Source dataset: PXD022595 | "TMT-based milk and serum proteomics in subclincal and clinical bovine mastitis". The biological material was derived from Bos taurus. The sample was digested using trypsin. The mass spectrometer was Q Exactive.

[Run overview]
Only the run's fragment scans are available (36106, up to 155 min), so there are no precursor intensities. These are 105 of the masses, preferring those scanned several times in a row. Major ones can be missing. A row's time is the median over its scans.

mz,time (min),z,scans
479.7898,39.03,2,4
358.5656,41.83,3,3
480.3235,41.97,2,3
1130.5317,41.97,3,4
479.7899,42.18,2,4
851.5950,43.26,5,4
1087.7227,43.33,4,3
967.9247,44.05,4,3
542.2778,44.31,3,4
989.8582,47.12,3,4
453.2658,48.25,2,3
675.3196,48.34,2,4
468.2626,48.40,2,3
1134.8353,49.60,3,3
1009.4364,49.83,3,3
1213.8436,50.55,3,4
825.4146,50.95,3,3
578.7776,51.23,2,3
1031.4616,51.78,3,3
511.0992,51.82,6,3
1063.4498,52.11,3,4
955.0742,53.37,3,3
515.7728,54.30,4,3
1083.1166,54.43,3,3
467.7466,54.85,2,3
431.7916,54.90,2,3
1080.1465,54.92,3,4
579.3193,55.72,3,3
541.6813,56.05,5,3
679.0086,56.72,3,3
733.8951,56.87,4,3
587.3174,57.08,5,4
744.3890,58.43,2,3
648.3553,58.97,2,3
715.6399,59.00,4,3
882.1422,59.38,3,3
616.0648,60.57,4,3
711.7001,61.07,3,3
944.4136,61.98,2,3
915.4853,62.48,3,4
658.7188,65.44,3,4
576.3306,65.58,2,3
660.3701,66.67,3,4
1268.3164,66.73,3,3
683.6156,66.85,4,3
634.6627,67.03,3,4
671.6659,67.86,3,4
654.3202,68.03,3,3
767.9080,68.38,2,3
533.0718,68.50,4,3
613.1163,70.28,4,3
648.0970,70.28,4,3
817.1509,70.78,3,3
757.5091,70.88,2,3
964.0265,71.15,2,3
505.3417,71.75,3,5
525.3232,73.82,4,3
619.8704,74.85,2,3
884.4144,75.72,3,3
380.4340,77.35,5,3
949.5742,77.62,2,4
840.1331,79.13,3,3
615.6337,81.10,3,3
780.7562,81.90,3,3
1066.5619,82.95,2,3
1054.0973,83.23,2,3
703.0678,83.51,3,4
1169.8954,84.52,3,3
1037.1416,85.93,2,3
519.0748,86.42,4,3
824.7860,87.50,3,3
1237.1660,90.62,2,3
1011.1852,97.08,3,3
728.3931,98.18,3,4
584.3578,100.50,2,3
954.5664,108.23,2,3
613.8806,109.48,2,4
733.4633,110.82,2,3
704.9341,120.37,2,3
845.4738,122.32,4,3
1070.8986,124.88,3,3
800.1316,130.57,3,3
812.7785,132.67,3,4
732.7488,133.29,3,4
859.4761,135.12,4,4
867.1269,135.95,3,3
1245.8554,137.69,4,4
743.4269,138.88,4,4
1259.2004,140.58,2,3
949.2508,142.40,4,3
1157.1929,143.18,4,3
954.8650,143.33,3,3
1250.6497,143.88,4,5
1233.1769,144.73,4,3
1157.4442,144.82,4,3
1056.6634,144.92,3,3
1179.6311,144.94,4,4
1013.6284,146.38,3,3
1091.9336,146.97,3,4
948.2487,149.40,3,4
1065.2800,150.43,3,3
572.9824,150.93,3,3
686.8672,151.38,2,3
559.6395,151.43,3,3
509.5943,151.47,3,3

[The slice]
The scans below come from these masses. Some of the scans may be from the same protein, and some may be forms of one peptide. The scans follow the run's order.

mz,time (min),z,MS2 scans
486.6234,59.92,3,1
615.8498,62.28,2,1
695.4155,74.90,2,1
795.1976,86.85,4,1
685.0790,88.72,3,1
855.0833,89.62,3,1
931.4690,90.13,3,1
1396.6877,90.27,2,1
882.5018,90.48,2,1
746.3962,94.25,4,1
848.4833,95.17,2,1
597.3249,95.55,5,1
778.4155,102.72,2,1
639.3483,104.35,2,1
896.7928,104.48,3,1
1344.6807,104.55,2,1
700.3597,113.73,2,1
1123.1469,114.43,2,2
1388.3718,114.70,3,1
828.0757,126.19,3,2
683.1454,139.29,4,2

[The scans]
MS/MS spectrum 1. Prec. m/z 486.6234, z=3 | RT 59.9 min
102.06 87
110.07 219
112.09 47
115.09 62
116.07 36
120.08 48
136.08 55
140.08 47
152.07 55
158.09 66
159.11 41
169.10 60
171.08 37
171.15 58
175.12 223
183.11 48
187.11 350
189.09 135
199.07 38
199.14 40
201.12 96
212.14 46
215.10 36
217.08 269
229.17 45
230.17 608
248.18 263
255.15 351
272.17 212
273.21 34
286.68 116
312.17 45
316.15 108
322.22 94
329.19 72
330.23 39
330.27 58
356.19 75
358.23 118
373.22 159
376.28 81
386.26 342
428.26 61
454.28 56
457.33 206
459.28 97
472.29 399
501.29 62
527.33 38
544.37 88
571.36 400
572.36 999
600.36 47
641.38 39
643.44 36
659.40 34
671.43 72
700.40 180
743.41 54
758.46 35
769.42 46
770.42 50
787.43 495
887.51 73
Ion assignments: 572.36 is b3 | 230.17 is whole tag | 787.43 is y7 | 571.36 is y5 | 472.29 is y4 | 255.15 is y2-NH3 | 187.11 is VS internal | 217.08 is SE internal | 175.12 is y1 | 272.17 is y2 | 457.33 is b2 | 700.40 is y6 | 373.22 is y3 | 189.09 is SE-CO internal | 286.68 is b3++ | 316.15 is VSE internal | 201.12 is VT internal | 544.37 is a3 | 102.06 is imm E | 356.19 is y3-NH3 | 887.51 is b6 | 671.43 is b4 | 158.09 is y1-NH3 | 169.10 is VS-H2O internal | 171.15 is VV-CO internal | 454.28 is y4-H2O | 183.11 is VT-H2O internal | 112.09 is imm R-NH3 | 769.42 is y7-H2O | 229.17 is b2++ | 159.11 is VS-CO internal | 199.14 is VV internal | 199.07 is SE-H2O internal | 215.10 is DV internal | 758.46 is b5 | 659.40 is K(tmt)DVS internal
Putative peptide: VK(tmt)DVSEVVTPR [very strong, 99%]

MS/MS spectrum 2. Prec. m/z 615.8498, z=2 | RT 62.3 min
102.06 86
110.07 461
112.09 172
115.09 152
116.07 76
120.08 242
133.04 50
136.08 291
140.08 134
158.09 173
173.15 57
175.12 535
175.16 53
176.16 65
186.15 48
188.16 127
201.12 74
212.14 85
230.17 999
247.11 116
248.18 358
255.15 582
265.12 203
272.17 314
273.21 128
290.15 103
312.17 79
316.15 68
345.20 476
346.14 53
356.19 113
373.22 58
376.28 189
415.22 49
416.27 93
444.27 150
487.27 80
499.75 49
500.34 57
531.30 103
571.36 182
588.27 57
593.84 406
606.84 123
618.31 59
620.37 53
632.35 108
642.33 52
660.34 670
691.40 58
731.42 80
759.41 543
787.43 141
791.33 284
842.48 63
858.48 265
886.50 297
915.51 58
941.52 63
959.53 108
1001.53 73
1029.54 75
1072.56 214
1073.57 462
Compared with scan 1, this peptide measures about 227.16 Da lighter. The peaks in common include scan 1's y1, y2, y3, y5 and y7. Moved by the same mass: scan 1's b3 to 345.20 (b1 here), b4 to 444.27 (b2 here), b5 to 531.30 (b3 here), b6 to 660.34 (b4 here).
Ion assignments: 230.17 is whole tag | 660.34 is b4 | 255.15 is y2-NH3 | 759.41 is b5 | 175.12 is y1 | 345.20 is b1 | 272.17 is y2 | 886.50 is y8 | 858.48 is b6 | 571.36 is y5 | 158.09 is y1-NH3 | 112.09 is imm R-NH3 | 444.27 is b2 | 787.43 is y7 | 606.84 is parent-H2O++ | 356.19 is y3-NH3 | 632.35 is a4 | 959.53 is b7 | 531.30 is b3 | 416.27 is a2 | 102.06 is imm E | 731.42 is a5 | 201.12 is VT internal | 316.15 is VSE internal | 941.52 is b7-H2O | 373.22 is y3 | 642.33 is b4-H2O | 415.22 is VSEV internal
Putative peptide: (tmt)-DVSEVVTPR [very strong, 99%]

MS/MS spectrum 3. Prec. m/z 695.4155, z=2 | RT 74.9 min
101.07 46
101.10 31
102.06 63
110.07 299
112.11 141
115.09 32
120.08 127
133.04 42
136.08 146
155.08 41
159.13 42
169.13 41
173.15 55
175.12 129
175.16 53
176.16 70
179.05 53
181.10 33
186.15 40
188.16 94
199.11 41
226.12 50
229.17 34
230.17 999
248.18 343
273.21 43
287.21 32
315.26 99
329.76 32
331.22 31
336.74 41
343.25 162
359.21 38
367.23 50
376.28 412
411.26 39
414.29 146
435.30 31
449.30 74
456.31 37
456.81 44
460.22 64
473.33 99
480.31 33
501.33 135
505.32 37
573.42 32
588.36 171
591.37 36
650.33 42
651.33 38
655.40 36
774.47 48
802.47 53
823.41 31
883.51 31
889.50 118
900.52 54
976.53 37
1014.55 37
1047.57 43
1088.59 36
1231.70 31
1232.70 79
Ion assignments: 230.17 is whole tag | 376.28 is y1 | 588.36 is y3 | 343.25 is b1 | 414.29 is b2 | 501.33 is b3 | 120.08 is imm F | 889.50 is y6 | 473.33 is a3 | 315.26 is a1 | 802.47 is b6 | 774.47 is a6 | 1047.57 is y8 | 359.21 is y4-H2O++ | 1014.55 is b8 | 976.53 is y7 | 655.40 is b5
Putative peptide: (tmt)-LASPGFPDK(tmt) [very strong, 99%]

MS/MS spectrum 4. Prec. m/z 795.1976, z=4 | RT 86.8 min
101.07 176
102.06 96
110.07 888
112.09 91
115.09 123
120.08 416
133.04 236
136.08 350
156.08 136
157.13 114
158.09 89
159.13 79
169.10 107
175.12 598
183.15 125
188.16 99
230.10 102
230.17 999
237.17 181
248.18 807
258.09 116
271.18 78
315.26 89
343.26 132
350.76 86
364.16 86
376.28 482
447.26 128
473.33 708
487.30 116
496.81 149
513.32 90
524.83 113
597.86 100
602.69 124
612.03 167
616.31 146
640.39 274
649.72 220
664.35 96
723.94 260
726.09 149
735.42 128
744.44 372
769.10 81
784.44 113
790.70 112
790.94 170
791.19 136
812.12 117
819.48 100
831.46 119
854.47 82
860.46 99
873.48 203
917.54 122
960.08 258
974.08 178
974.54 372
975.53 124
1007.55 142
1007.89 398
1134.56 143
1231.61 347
Ion assignments: 230.17 is whole tag | 175.12 is y1 | 744.44 is y7 | 136.08 is imm Y | 1231.61 is y11 | 723.94 is b8-NH3++ | 133.04 is imm C(cam) | 649.72 is b12+++ | 873.48 is y8 | 974.08 is b12++ | 101.07 is imm Q | 790.94 is parent-NH3++++ | 612.03 is b11+++ | 496.81 is b4++ | 616.31 is y11++ | 1134.56 is y10 | 791.19 is parent-NH3++++ iso1 | 343.26 is b1 | 735.42 is b14+++ | 917.54 is b11++ | 812.12 is b16+++ | 487.30 is y4 | 790.70 is parent-H2O++++ | 597.86 is b6++ | 102.06 is imm E | 112.09 is imm R-NH3 | 158.09 is y1-NH3 | 315.26 is a1 | 350.76 is b2++ | 769.10 is b15+++ | 271.18 is y2-NH3
Putative peptide: (tmt)-LK(tmt)YETTIRPIC(cam)LPC(cam)TEGSIQALR [very strong, 99%]

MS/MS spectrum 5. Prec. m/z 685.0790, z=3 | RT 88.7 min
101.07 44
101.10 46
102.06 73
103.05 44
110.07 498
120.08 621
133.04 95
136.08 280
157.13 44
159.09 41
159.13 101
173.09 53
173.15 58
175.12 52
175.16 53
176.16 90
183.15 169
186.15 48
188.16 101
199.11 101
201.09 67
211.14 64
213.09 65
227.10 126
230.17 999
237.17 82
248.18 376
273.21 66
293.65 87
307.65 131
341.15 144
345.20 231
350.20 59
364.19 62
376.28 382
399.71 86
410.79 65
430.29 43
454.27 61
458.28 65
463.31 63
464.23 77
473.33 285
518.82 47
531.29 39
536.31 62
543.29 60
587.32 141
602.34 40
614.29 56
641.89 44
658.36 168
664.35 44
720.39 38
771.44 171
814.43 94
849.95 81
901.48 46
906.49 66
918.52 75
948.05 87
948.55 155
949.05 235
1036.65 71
Ion assignments: 230.17 is whole tag | 120.08 is imm F | 376.28 is y1 | 345.20 is b1 | 771.44 is b5 | 658.36 is b4 | 587.32 is b3 | 918.52 is b6 | 102.06 is imm E | 1036.65 is y5 | 410.79 is y3++ | 458.28 is b2 | 518.82 is y5++ | 641.89 is y7++ | 430.29 is a2
Putative peptide: (tmt)-DIEALFVSESK(tmt)K(tmt) [very strong, 99%]

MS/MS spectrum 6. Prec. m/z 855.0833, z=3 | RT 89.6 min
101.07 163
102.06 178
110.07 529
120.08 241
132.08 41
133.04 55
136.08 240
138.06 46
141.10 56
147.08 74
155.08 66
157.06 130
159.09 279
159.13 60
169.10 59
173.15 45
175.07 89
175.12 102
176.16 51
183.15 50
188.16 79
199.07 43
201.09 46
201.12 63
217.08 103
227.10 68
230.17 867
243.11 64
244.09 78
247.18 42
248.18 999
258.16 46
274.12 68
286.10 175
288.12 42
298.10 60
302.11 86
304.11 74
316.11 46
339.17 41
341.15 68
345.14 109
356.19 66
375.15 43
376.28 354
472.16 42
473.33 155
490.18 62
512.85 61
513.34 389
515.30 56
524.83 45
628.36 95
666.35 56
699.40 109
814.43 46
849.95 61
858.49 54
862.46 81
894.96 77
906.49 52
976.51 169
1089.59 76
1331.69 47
Ion assignments: 230.17 is whole tag | 110.07 is imm H | 513.34 is y2 | 376.28 is y1 | 159.09 is imm W | 136.08 is imm Y | 102.06 is imm E | 286.10 is b3-H2O | 976.51 is y6 | 101.07 is imm Q | 157.06 is b2-H2O | 345.14 is TDQ internal | 699.40 is y4 | 628.36 is y3 | 175.07 is b2 | 862.46 is y5 | 894.96 is y13++ | 1089.59 is y7 | 304.11 is b3 | 147.08 is a2 | 356.19 is QLN internal | 490.18 is b5 | 298.10 is EAD-H2O internal | 666.35 is y9++ | 1331.69 is y9 | 316.11 is EAD internal | 375.15 is b4 | 288.12 is SEA internal | 472.16 is b5-H2O
Putative peptide: SSEADWVTDQLNQINYADHK(tmt) [very strong, 99%]

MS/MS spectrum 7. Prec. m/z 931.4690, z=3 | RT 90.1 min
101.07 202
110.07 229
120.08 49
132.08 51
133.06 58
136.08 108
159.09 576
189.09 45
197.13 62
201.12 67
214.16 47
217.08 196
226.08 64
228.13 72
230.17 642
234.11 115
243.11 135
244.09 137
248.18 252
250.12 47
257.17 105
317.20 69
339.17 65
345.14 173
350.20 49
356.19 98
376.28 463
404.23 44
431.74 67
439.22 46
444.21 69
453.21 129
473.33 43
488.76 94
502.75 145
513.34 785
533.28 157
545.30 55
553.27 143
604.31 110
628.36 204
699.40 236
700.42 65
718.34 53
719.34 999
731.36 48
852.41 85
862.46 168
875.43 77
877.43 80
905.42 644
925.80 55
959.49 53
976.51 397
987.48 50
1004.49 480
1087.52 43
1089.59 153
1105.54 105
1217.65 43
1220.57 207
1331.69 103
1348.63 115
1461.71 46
Against scan 6, this peptide measures about 229.16 Da heavier. Recurring here: that scan's y1, y2, y3, y4, y5, y6, y7 and y9. Shifted by that mass: scan 6's b2 to 404.23, b3 to 533.28, b4 to 604.31, b5 to 719.34.
Ion assignments: 719.34 is b5 | 513.34 is y2 | 905.42 is b6 | 230.17 is whole tag | 159.09 is imm W | 1004.49 is b7 | 376.28 is y1 | 976.51 is y6 | 699.40 is y4 | 110.07 is imm H | 1220.57 is b9 | 628.36 is y3 | 101.07 is imm Q | 217.08 is SE internal | 345.14 is TDQ internal | 862.46 is y5 | 533.28 is b3 | 1089.59 is y7 | 244.09 is DQ internal | 243.11 is NQ internal | 1348.63 is b10 | 604.31 is b4 | 136.08 is imm Y | 1105.54 is b8 | 257.17 is y2++ | 1331.69 is y9 | 356.19 is QLN internal | 488.76 is y6++ | 877.43 is a6 | 228.13 is LN internal | 444.21 is VTDQ internal | 317.20 is b1 | 201.12 is VT internal | 431.74 is y5++ | 545.30 is y7++ | 925.80 is parent-NH3+++ | 959.49 is y6-NH3 | 350.20 is y4++ | 1461.71 is b11 | 189.09 is SE-CO internal | 404.23 is b2 | 1217.65 is y8 | 1087.52 is b8-H2O
Putative peptide: (tmt)-SSEADWVTDQLNQINYADHK(tmt) [very strong, 99%]

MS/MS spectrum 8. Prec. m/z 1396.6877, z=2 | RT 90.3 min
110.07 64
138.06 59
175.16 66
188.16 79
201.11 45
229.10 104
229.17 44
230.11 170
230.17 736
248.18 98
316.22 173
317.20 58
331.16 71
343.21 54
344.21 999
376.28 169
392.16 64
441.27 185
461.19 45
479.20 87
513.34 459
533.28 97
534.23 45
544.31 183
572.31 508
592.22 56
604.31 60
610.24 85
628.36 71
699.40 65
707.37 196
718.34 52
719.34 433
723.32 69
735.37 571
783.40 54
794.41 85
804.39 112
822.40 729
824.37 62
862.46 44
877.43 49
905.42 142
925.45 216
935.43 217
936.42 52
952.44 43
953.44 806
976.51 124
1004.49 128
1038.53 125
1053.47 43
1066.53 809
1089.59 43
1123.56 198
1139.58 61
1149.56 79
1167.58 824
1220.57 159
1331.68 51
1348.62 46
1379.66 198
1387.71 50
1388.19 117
Same neutral mass as scan 7, in a different charge state and at about the same time. The peaks in common include that scan's y1, y2, y3, y4, y5, y6, y7 and y9.
Ion assignments: 230.17 is whole tag | 513.34 is y2 | 719.34 is b5 | 376.28 is y1 | 1220.57 is b9 | 905.42 is b6 | 1004.49 is b7 | 976.51 is y6 | 1388.19 is parent-NH3++ | 533.28 is b3 | 628.36 is y3 | 699.40 is y4 | 110.07 is imm H | 604.31 is b4 | 317.20 is b1 | 1331.68 is y9 | 877.43 is a6 | 1348.62 is b10 | 862.46 is y5 | 1089.59 is y7
Putative peptide: (tmt)-SSEADWVTDQLNQINYADHK(tmt) [strong, 90%]

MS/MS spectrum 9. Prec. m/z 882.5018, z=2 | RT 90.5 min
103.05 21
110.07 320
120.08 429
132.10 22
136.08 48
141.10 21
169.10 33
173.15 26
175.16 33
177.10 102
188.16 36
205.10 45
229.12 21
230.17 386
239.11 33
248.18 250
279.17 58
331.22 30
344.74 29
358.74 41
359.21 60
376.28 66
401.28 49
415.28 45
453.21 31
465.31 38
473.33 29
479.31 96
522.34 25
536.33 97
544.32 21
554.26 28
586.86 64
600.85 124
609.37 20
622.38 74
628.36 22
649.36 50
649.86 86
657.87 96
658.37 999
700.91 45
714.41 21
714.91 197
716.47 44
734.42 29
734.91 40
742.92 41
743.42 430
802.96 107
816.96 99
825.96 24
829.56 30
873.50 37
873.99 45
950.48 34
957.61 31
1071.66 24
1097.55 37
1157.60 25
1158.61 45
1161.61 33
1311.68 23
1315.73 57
Ion assignments: 658.37 is b7++ | 743.42 is b9++ | 120.08 is imm F | 230.17 is whole tag | 714.91 is b8++ | 600.85 is b6++ | 177.10 is GF-CO internal | 816.96 is b10++ | 536.33 is b5++ | 649.86 is b7-NH3++ | 359.21 is b1 | 279.17 is y2 | 1315.73 is b7 | 649.36 is b7-H2O++ | 873.99 is parent-NH3++ | 205.10 is GF internal | 716.47 is b2 | 734.91 is b9-NH3++ | 873.50 is parent-H2O++ | 829.56 is b3 | 331.22 is a1 | 734.42 is b9-H2O++ | 1071.66 is b5 | 132.10 is y1 | 229.12 is DL internal
Putative peptide: (tmt)-EK(tmt)LQNEDLGFL [very strong, 99%]

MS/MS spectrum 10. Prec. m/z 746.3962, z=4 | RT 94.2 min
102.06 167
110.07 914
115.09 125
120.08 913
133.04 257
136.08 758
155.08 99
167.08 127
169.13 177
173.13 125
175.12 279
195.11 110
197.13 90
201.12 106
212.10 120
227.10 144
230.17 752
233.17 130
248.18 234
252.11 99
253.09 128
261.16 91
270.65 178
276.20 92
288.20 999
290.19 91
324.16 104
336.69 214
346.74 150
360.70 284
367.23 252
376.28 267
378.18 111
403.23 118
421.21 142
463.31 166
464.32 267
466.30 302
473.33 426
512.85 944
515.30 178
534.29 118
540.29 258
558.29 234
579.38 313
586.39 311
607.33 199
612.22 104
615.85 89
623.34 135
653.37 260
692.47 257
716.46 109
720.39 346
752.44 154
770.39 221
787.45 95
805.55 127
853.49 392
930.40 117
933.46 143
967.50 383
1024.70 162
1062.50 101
Ion assignments: 288.20 is y2 | 110.07 is imm H | 230.17 is whole tag | 853.49 is y7 | 967.50 is b16++ | 579.38 is b3 | 466.30 is b2 | 175.12 is y1 | 653.37 is y5 | 540.29 is y4 | 692.47 is b4 | 367.23 is b1 | 270.65 is y4++ | 752.44 is y6 | 346.74 is b4++ | 805.55 is b5 | 403.23 is y3 | 787.45 is b12++ | 290.19 is b3++
Putative peptide: (tmt)-HVIIIMTDGLHNMGGDPVTVIHDIR [strong, 90%]

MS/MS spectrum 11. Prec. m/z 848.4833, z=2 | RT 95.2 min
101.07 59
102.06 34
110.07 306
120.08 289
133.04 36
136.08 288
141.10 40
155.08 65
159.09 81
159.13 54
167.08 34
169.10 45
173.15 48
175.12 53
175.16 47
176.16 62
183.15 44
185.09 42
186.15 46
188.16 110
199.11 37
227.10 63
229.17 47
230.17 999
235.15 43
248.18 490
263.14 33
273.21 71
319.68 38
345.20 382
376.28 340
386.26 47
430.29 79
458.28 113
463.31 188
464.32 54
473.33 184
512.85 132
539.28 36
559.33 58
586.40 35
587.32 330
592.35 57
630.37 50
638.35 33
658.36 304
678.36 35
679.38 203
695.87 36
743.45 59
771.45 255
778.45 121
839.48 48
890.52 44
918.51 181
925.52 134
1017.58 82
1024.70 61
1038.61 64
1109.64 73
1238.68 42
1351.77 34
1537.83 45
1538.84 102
Compared with scan 5, the neutral mass is about 357.26 Da lighter. Recurring here: that scan's b1, b2, b3, b4, b5, b6 and y1. Shifted by that mass: that scan's y5 to 679.38 (y4 here).
Ion assignments: 230.17 is whole tag | 345.20 is b1 | 376.28 is y1 | 587.32 is b3 | 658.36 is b4 | 120.08 is imm F | 771.45 is b5 | 679.38 is y4 | 463.31 is y2 | 918.51 is b6 | 925.52 is y6 | 778.45 is y5 | 458.28 is b2 | 1017.58 is b7 | 430.29 is a2 | 1109.64 is y8 | 1038.61 is y7 | 743.45 is a5 | 559.33 is a3 | 592.35 is y3 | 630.37 is a4 | 839.48 is parent-H2O++ | 890.52 is a6 | 1238.68 is y9 | 1351.77 is y10 | 102.06 is imm E
Putative peptide: (tmt)-DIEALFVSESK(tmt) [very strong, 99%]

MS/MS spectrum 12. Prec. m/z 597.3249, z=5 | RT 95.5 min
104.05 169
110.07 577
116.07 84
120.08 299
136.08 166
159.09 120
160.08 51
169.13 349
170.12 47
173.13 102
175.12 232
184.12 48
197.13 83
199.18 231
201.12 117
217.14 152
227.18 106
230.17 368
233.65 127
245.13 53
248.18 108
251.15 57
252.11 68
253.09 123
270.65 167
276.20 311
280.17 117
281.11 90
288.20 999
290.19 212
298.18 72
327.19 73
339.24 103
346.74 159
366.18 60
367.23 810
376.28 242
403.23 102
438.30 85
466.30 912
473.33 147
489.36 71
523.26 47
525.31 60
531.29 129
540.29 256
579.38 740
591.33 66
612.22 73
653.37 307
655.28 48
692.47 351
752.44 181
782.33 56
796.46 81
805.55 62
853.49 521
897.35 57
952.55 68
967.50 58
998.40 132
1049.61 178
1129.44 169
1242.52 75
The same neutral mass as scan 10, in a different charge state. Shared peaks include scan 10's y1, y2, y3, y4, y4++, y5, y6 and y7.
Ion assignments: 288.20 is y2 | 466.30 is b2 | 367.23 is b1 | 579.38 is b3 | 110.07 is imm H | 853.49 is y7 | 230.17 is whole tag | 692.47 is b4 | 169.13 is PV-CO internal | 653.37 is y5 | 540.29 is y4 | 175.12 is y1 | 199.18 is II-CO internal | 290.19 is b3++ | 752.44 is y6 | 1049.61 is y9 | 104.05 is imm M | 270.65 is y4++ | 346.74 is b4++ | 217.14 is IM-CO internal | 233.65 is b2++ | 253.09 is HD internal | 280.17 is PVT-H2O internal | 201.12 is VT internal | 227.18 is II internal | 339.24 is a1 | 173.13 is VT-CO internal | 403.23 is y3 | 438.30 is a2 | 197.13 is PV internal | 327.19 is y5++ | 298.18 is PVT internal | 252.11 is HN internal | 952.55 is y8 | 805.55 is b5 | 366.18 is IHD internal | 525.31 is y9++ | 967.50 is b16++ | 251.15 is LH internal | 245.13 is IM internal | 184.12 is b1++ | 523.26 is y4-NH3
Putative peptide: (tmt)-HVIIIMTDGLHNMGGDPVTVIHDIR [very strong, 99%]

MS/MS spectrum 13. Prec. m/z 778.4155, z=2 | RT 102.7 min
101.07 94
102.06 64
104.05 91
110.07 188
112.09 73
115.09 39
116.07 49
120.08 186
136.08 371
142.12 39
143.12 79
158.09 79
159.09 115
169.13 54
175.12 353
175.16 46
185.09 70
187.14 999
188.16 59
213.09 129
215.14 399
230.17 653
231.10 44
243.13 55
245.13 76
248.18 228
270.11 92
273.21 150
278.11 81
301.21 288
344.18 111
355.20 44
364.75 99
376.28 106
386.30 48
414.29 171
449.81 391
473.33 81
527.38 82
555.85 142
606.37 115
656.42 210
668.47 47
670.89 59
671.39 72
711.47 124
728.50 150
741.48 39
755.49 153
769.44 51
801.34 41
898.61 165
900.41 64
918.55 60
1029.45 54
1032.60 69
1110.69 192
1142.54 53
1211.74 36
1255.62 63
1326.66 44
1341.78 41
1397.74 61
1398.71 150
Ion assignments: 230.17 is whole tag | 136.08 is imm Y | 175.12 is y1 | 301.21 is b1 | 656.42 is b4 | 414.29 is b2 | 755.49 is b5 | 273.21 is a1 | 104.05 is imm M | 527.38 is b3 | 158.09 is y1-NH3 | 245.13 is y2-NH3 | 112.09 is imm R-NH3 | 1032.60 is b7 | 900.41 is y7 | 102.06 is imm E | 1255.62 is y10 | 918.55 is b6 | 1029.45 is y8 | 1142.54 is y9 | 386.30 is a2 | 801.34 is y6
Putative peptide: (tmt)-ALLEVYNMMSR [very strong, 99%]

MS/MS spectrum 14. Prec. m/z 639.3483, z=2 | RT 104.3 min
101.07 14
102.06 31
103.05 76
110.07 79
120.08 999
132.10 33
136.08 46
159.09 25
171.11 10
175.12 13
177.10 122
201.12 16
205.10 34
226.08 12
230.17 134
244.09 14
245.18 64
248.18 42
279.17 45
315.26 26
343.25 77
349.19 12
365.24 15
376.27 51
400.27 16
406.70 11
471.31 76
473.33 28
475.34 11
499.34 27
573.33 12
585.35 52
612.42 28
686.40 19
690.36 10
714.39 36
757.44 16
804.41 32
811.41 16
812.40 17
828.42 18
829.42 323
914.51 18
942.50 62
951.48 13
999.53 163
Relative to scan 9, the neutral mass is about 486.31 Da lighter. The peaks in common include that scan's y1 and y2. Moved by the same mass: that scan's b3 to 343.25 (b1 here), b5 to 585.35 (b3 here), b7 to 829.42 (b5 here).
Ion assignments: 120.08 is imm F | 829.42 is b5 | 999.53 is b7 | 230.17 is whole tag | 177.10 is GF-CO internal | 343.25 is b1 | 471.31 is b2 | 942.50 is b6 | 585.35 is b3 | 279.17 is y2 | 714.39 is b4 | 205.10 is GF internal | 132.10 is y1 | 102.06 is imm E | 315.26 is a1 | 686.40 is a4 | 914.51 is a6 | 812.40 is b5-NH3 | 811.41 is b5-H2O | 101.07 is imm Q | 244.09 is NE internal | 226.08 is NE-H2O internal | 171.11 is LG internal
Putative peptide: (tmt)-LQNEDLGFL [very strong, 99%]

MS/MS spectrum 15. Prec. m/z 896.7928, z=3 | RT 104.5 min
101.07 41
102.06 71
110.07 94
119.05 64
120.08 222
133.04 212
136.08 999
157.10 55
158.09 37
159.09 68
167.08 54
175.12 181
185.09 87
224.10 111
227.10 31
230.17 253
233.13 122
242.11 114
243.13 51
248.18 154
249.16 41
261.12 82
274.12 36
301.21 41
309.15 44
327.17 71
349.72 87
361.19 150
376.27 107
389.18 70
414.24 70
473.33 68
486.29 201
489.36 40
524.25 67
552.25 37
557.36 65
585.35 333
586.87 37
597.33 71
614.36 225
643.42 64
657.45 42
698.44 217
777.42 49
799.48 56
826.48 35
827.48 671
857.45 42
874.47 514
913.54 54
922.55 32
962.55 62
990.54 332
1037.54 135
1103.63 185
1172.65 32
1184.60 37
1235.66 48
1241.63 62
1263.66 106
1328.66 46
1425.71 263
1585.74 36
Ion assignments: 136.08 is imm Y | 827.48 is b6 | 874.47 is y7 | 585.35 is b4 | 990.54 is b7 | 1425.71 is y12 | 230.17 is whole tag | 614.36 is y5 | 120.08 is imm F | 698.44 is b5 | 133.04 is imm C(cam) | 486.29 is b3 | 1103.63 is b8 | 175.12 is y1 | 1037.54 is y8 | 233.13 is YP-CO internal | 242.11 is PSG internal | 224.10 is PSG-H2O internal | 1263.66 is b9 | 185.09 is PS internal | 261.12 is YP internal | 102.06 is imm E | 327.17 is PTQ internal | 597.33 is y5-NH3 | 389.18 is PSGF internal | 557.36 is a4 | 1241.63 is y10 | 962.55 is a7 | 799.48 is a6 | 157.10 is PS-CO internal | 167.08 is PS-H2O internal | 243.13 is LE internal | 777.42 is y6 | 1235.66 is a9 | 1328.66 is y11 | 309.15 is PTQ-H2O internal | 857.45 is y7-NH3 | 101.07 is imm Q | 301.21 is b1 | 552.25 is PSGFY internal | 158.09 is y1-NH3 | 1184.60 is y9 | 1585.74 is y13 | 274.12 is LC(cam) internal
Putative peptide: (tmt)-AGQVLEYLC(cam)PSGFYPYPTQIR [very strong, 99%]

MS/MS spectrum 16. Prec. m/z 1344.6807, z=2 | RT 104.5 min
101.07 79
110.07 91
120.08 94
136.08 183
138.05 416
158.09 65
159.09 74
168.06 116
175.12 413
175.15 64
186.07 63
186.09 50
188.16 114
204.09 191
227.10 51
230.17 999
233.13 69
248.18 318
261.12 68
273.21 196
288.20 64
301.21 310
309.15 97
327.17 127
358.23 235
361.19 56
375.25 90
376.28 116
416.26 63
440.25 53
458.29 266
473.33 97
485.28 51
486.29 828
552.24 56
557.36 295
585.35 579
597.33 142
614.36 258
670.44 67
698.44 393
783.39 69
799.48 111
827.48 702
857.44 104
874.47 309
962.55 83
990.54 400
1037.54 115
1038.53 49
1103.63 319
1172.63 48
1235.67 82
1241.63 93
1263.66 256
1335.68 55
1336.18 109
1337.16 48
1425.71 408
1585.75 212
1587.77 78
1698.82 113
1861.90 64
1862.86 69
The same neutral mass as scan 15, at another charge and at about the same time. The peaks in common include scan 15's b9, y1, y5, y7, y8, y10, y12 and y13.
Ion assignments: 230.17 is whole tag | 486.29 is b3 | 827.48 is b6 | 585.35 is b4 | 175.12 is y1 | 1425.71 is y12 | 990.54 is b7 | 698.44 is b5 | 1103.63 is b8 | 301.21 is b1 | 874.47 is y7 | 557.36 is a4 | 458.29 is a3 | 614.36 is y5 | 1263.66 is b9 | 358.23 is b2 | 1585.75 is y13 | 273.21 is a1 | 136.08 is imm Y | 597.33 is y5-NH3 | 327.17 is PTQ internal | 1037.54 is y8 | 1698.82 is y14 | 799.48 is a6 | 1336.18 is parent-H2O++ iso1 | 857.44 is y7-NH3 | 309.15 is PTQ-H2O internal | 120.08 is imm F | 1241.63 is y10 | 962.55 is a7 | 1235.67 is a9 | 101.07 is imm Q | 233.13 is YP-CO internal | 261.12 is YP internal | 670.44 is a5 | 158.09 is y1-NH3 | 1861.90 is y15 | 288.20 is y2 | 416.26 is y3 | 552.24 is PSGFY internal | 1335.68 is parent-H2O++ | 440.25 is PTQI internal | 186.09 is GQ internal
Putative peptide: (tmt)-AGQVLEYLC(cam)PSGFYPYPTQIR [strong, 90%]

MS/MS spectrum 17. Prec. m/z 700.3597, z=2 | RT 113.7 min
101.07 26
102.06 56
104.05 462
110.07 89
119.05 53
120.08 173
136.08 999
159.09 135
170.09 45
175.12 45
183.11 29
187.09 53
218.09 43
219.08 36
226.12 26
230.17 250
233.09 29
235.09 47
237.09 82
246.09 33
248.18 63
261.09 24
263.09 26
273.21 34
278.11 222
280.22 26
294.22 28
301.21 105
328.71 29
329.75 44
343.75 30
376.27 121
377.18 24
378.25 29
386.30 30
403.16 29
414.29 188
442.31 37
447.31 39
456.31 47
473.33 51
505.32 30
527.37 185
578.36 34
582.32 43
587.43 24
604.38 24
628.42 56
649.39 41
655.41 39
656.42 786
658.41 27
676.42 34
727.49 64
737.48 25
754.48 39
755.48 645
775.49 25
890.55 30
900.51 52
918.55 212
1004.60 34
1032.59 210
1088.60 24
Compared with scan 13, this peptide measures about 156.11 Da lighter. Recurring here: that scan's b1, b2, b3, b4, b5, b6 and b7.
Ion assignments: 136.08 is imm Y | 656.42 is b4 | 755.48 is b5 | 104.05 is imm M | 230.17 is whole tag | 278.11 is YN internal | 918.55 is b6 | 1032.59 is b7 | 414.29 is b2 | 527.37 is b3 | 301.21 is b1 | 237.09 is y2 | 727.49 is a5 | 102.06 is imm E | 628.42 is a4 | 235.09 is MM-CO internal | 218.09 is NM-CO internal | 219.08 is y2-H2O | 1004.60 is a7 | 273.21 is a1 | 246.09 is NM internal | 386.30 is a2 | 890.55 is a6 | 263.09 is MM internal | 737.48 is b5-H2O | 377.18 is VYN internal
Putative peptide: (tmt)-ALLEVYNMMS [very strong, 99%]

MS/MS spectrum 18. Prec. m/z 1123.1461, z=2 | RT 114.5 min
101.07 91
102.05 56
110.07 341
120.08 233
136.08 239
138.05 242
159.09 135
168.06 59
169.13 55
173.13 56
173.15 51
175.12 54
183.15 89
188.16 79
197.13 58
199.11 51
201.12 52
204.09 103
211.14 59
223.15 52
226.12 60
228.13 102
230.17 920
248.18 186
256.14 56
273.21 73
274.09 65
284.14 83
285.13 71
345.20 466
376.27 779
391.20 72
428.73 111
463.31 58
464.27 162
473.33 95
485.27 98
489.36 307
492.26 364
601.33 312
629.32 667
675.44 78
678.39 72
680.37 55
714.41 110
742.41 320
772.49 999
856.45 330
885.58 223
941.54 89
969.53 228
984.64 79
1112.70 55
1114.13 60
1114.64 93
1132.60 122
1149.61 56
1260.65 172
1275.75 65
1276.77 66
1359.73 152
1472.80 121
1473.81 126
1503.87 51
Ion assignments: 772.49 is y4 | 230.17 is whole tag | 376.27 is y1 | 629.32 is b3 | 345.20 is b1 | 492.26 is b2 | 110.07 is imm H | 856.45 is b5 | 742.41 is b4 | 601.33 is a3 | 489.36 is y2 | 136.08 is imm Y | 120.08 is imm F | 969.53 is b6 | 885.58 is y5 | 1260.65 is b8 | 464.27 is a2 | 1359.73 is b9 | 159.09 is imm W | 1473.81 is b10 iso1 | 1132.60 is b7 | 1472.80 is b10 | 714.41 is a4 | 228.13 is IN internal | 1114.64 is parent-NH3++ iso1 | 101.07 is imm Q | 941.54 is a6 | 183.15 is LP-CO internal | 284.14 is PW internal | 984.64 is y6 | 675.44 is y3 | 391.20 is NLY internal | 285.13 is FH internal | 1275.75 is y8 | 1114.13 is parent-NH3++ | 211.14 is LP internal | 256.14 is PW-CO internal | 680.37 is b9++ | 1112.70 is y7
Putative peptide: (tmt)-DFHINLYQVLPWLK(tmt) at M+1 [strong, 90%]

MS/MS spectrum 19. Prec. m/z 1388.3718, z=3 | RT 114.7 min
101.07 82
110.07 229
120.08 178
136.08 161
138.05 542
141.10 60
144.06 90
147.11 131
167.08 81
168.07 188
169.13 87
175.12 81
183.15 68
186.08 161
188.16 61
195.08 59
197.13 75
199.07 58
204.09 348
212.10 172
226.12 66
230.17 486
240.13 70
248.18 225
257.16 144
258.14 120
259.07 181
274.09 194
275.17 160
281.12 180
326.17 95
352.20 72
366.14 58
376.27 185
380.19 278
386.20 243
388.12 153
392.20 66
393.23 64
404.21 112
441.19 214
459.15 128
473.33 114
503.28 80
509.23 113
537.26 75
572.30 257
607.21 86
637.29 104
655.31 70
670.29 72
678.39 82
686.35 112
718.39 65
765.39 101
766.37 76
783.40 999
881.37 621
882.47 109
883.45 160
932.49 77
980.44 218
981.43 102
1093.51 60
Ion assignments: -
Putative peptide: unknown

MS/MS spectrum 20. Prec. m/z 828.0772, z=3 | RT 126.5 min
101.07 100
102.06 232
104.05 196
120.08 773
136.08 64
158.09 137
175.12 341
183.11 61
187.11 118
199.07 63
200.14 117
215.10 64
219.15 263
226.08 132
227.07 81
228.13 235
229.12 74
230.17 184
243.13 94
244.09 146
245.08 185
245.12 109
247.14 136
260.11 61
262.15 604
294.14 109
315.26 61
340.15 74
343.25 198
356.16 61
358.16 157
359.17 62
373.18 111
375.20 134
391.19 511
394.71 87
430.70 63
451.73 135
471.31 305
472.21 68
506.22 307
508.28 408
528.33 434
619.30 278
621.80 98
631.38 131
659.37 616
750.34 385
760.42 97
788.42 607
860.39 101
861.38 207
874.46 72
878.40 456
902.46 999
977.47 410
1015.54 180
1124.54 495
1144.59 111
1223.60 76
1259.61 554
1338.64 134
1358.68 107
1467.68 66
Ion assignments: 902.46 is b6 | 120.08 is imm F | 659.37 is b4 | 788.42 is b5 | 262.15 is y2 | 1259.61 is b9 | 391.19 is y3 | 1124.54 is y9 | 878.40 is y7 | 528.33 is b3 | 977.47 is y8 | 750.34 is y6 | 175.12 is y1 | 506.22 is y4 | 471.31 is b2 | 619.30 is y5 | 219.15 is VF-CO internal | 228.13 is NL internal | 102.06 is imm E | 861.38 is y7-NH3 | 343.25 is b1 | 104.05 is imm M | 245.08 is ED internal | 230.17 is whole tag | 1015.54 is b7 | 358.16 is LED internal | 244.09 is EN internal | 158.09 is y1-NH3 | 247.14 is VF internal | 375.20 is FVQ internal | 1338.64 is y11 | 226.08 is EN-H2O internal | 631.38 is a4 | 187.11 is DV-CO internal | 200.14 is NL-CO internal | 373.18 is y3-H2O | 1144.59 is b8 | 245.12 is y2-NH3 | 1358.68 is b10 | 860.39 is y7-H2O | 101.07 is imm Q | 760.42 is a5 | 243.13 is LE internal | 227.07 is ED-H2O internal | 1223.60 is y10 | 229.12 is LD internal | 340.15 is LED-H2O internal | 874.46 is a6 | 472.21 is NLED internal | 1467.68 is y12 | 215.10 is DV internal | 430.70 is y7-H2O++ | 260.11 is QM internal | 315.26 is a1
Putative peptide: (tmt)-LQGMENLEDVFVQMLDESR [very strong, 99%]

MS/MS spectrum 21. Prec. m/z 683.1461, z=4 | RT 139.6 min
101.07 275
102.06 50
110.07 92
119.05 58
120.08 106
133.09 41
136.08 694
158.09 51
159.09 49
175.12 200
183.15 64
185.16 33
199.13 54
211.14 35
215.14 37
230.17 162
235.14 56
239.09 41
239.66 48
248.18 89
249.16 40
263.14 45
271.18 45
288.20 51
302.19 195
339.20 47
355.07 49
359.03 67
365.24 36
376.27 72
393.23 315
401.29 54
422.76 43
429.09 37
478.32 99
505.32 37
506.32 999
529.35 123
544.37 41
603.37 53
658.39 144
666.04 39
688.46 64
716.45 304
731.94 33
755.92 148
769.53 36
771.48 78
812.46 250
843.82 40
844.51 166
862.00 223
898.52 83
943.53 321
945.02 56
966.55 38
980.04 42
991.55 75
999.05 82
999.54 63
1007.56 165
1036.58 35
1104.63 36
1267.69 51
Ion assignments: -
Putative peptide: none found

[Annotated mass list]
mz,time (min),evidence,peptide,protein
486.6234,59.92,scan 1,VK(tmt)DVSEVVTPR,CFB
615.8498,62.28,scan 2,(tmt)-DVSEVVTPR,CFB
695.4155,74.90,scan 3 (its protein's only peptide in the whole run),(tmt)-LASPGFPDK(tmt),MASP2 (rests on one peptide)
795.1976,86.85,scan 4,(tmt)-LK(tmt)YETTIRPIC(cam)LPC(cam)TEGSIQALR,CFB
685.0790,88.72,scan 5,(tmt)-DIEALFVSESK(tmt)K(tmt),CFB
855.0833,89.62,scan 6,SSEADWVTDQLNQINYADHK(tmt),CFB
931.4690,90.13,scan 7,(tmt)-SSEADWVTDQLNQINYADHK(tmt),CFB
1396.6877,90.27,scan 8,(tmt)-SSEADWVTDQLNQINYADHK(tmt),CFB
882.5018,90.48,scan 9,(tmt)-EK(tmt)LQNEDLGFL,CFB
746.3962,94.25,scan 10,(tmt)-HVIIIMTDGLHNMGGDPVTVIHDIR,CFB
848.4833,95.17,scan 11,(tmt)-DIEALFVSESK(tmt),CFB
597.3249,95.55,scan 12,(tmt)-HVIIIMTDGLHNMGGDPVTVIHDIR,CFB
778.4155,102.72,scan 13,(tmt)-ALLEVYNMMSR,CFB
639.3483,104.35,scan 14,(tmt)-LQNEDLGFL,CFB
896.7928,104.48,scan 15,(tmt)-AGQVLEYLC(cam)PSGFYPYPTQIR,CFB
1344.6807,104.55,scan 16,(tmt)-AGQVLEYLC(cam)PSGFYPYPTQIR,CFB
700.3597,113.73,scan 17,(tmt)-ALLEVYNMMS,CFB
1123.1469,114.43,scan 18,(tmt)-DFHINLYQVLPWLK(tmt) at M+1,CFB
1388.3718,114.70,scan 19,unknown,-
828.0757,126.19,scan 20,(tmt)-LQGMENLEDVFVQMLDESR,CFB
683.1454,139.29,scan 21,unknown,-

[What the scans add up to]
- Scans 1, 2, 4, 5, 6, 7, 8, 9, 10, 11, 12, 13, 14, 15, 16, 17, 18 and 20: 14 peptides of Complement factor B (CFB, P81187). These scans cover residues 54-74, 329-348, 358-368, 382-406, 455-473, 586-608, 627-638, 669-679 and 737-761 of its 761 residues.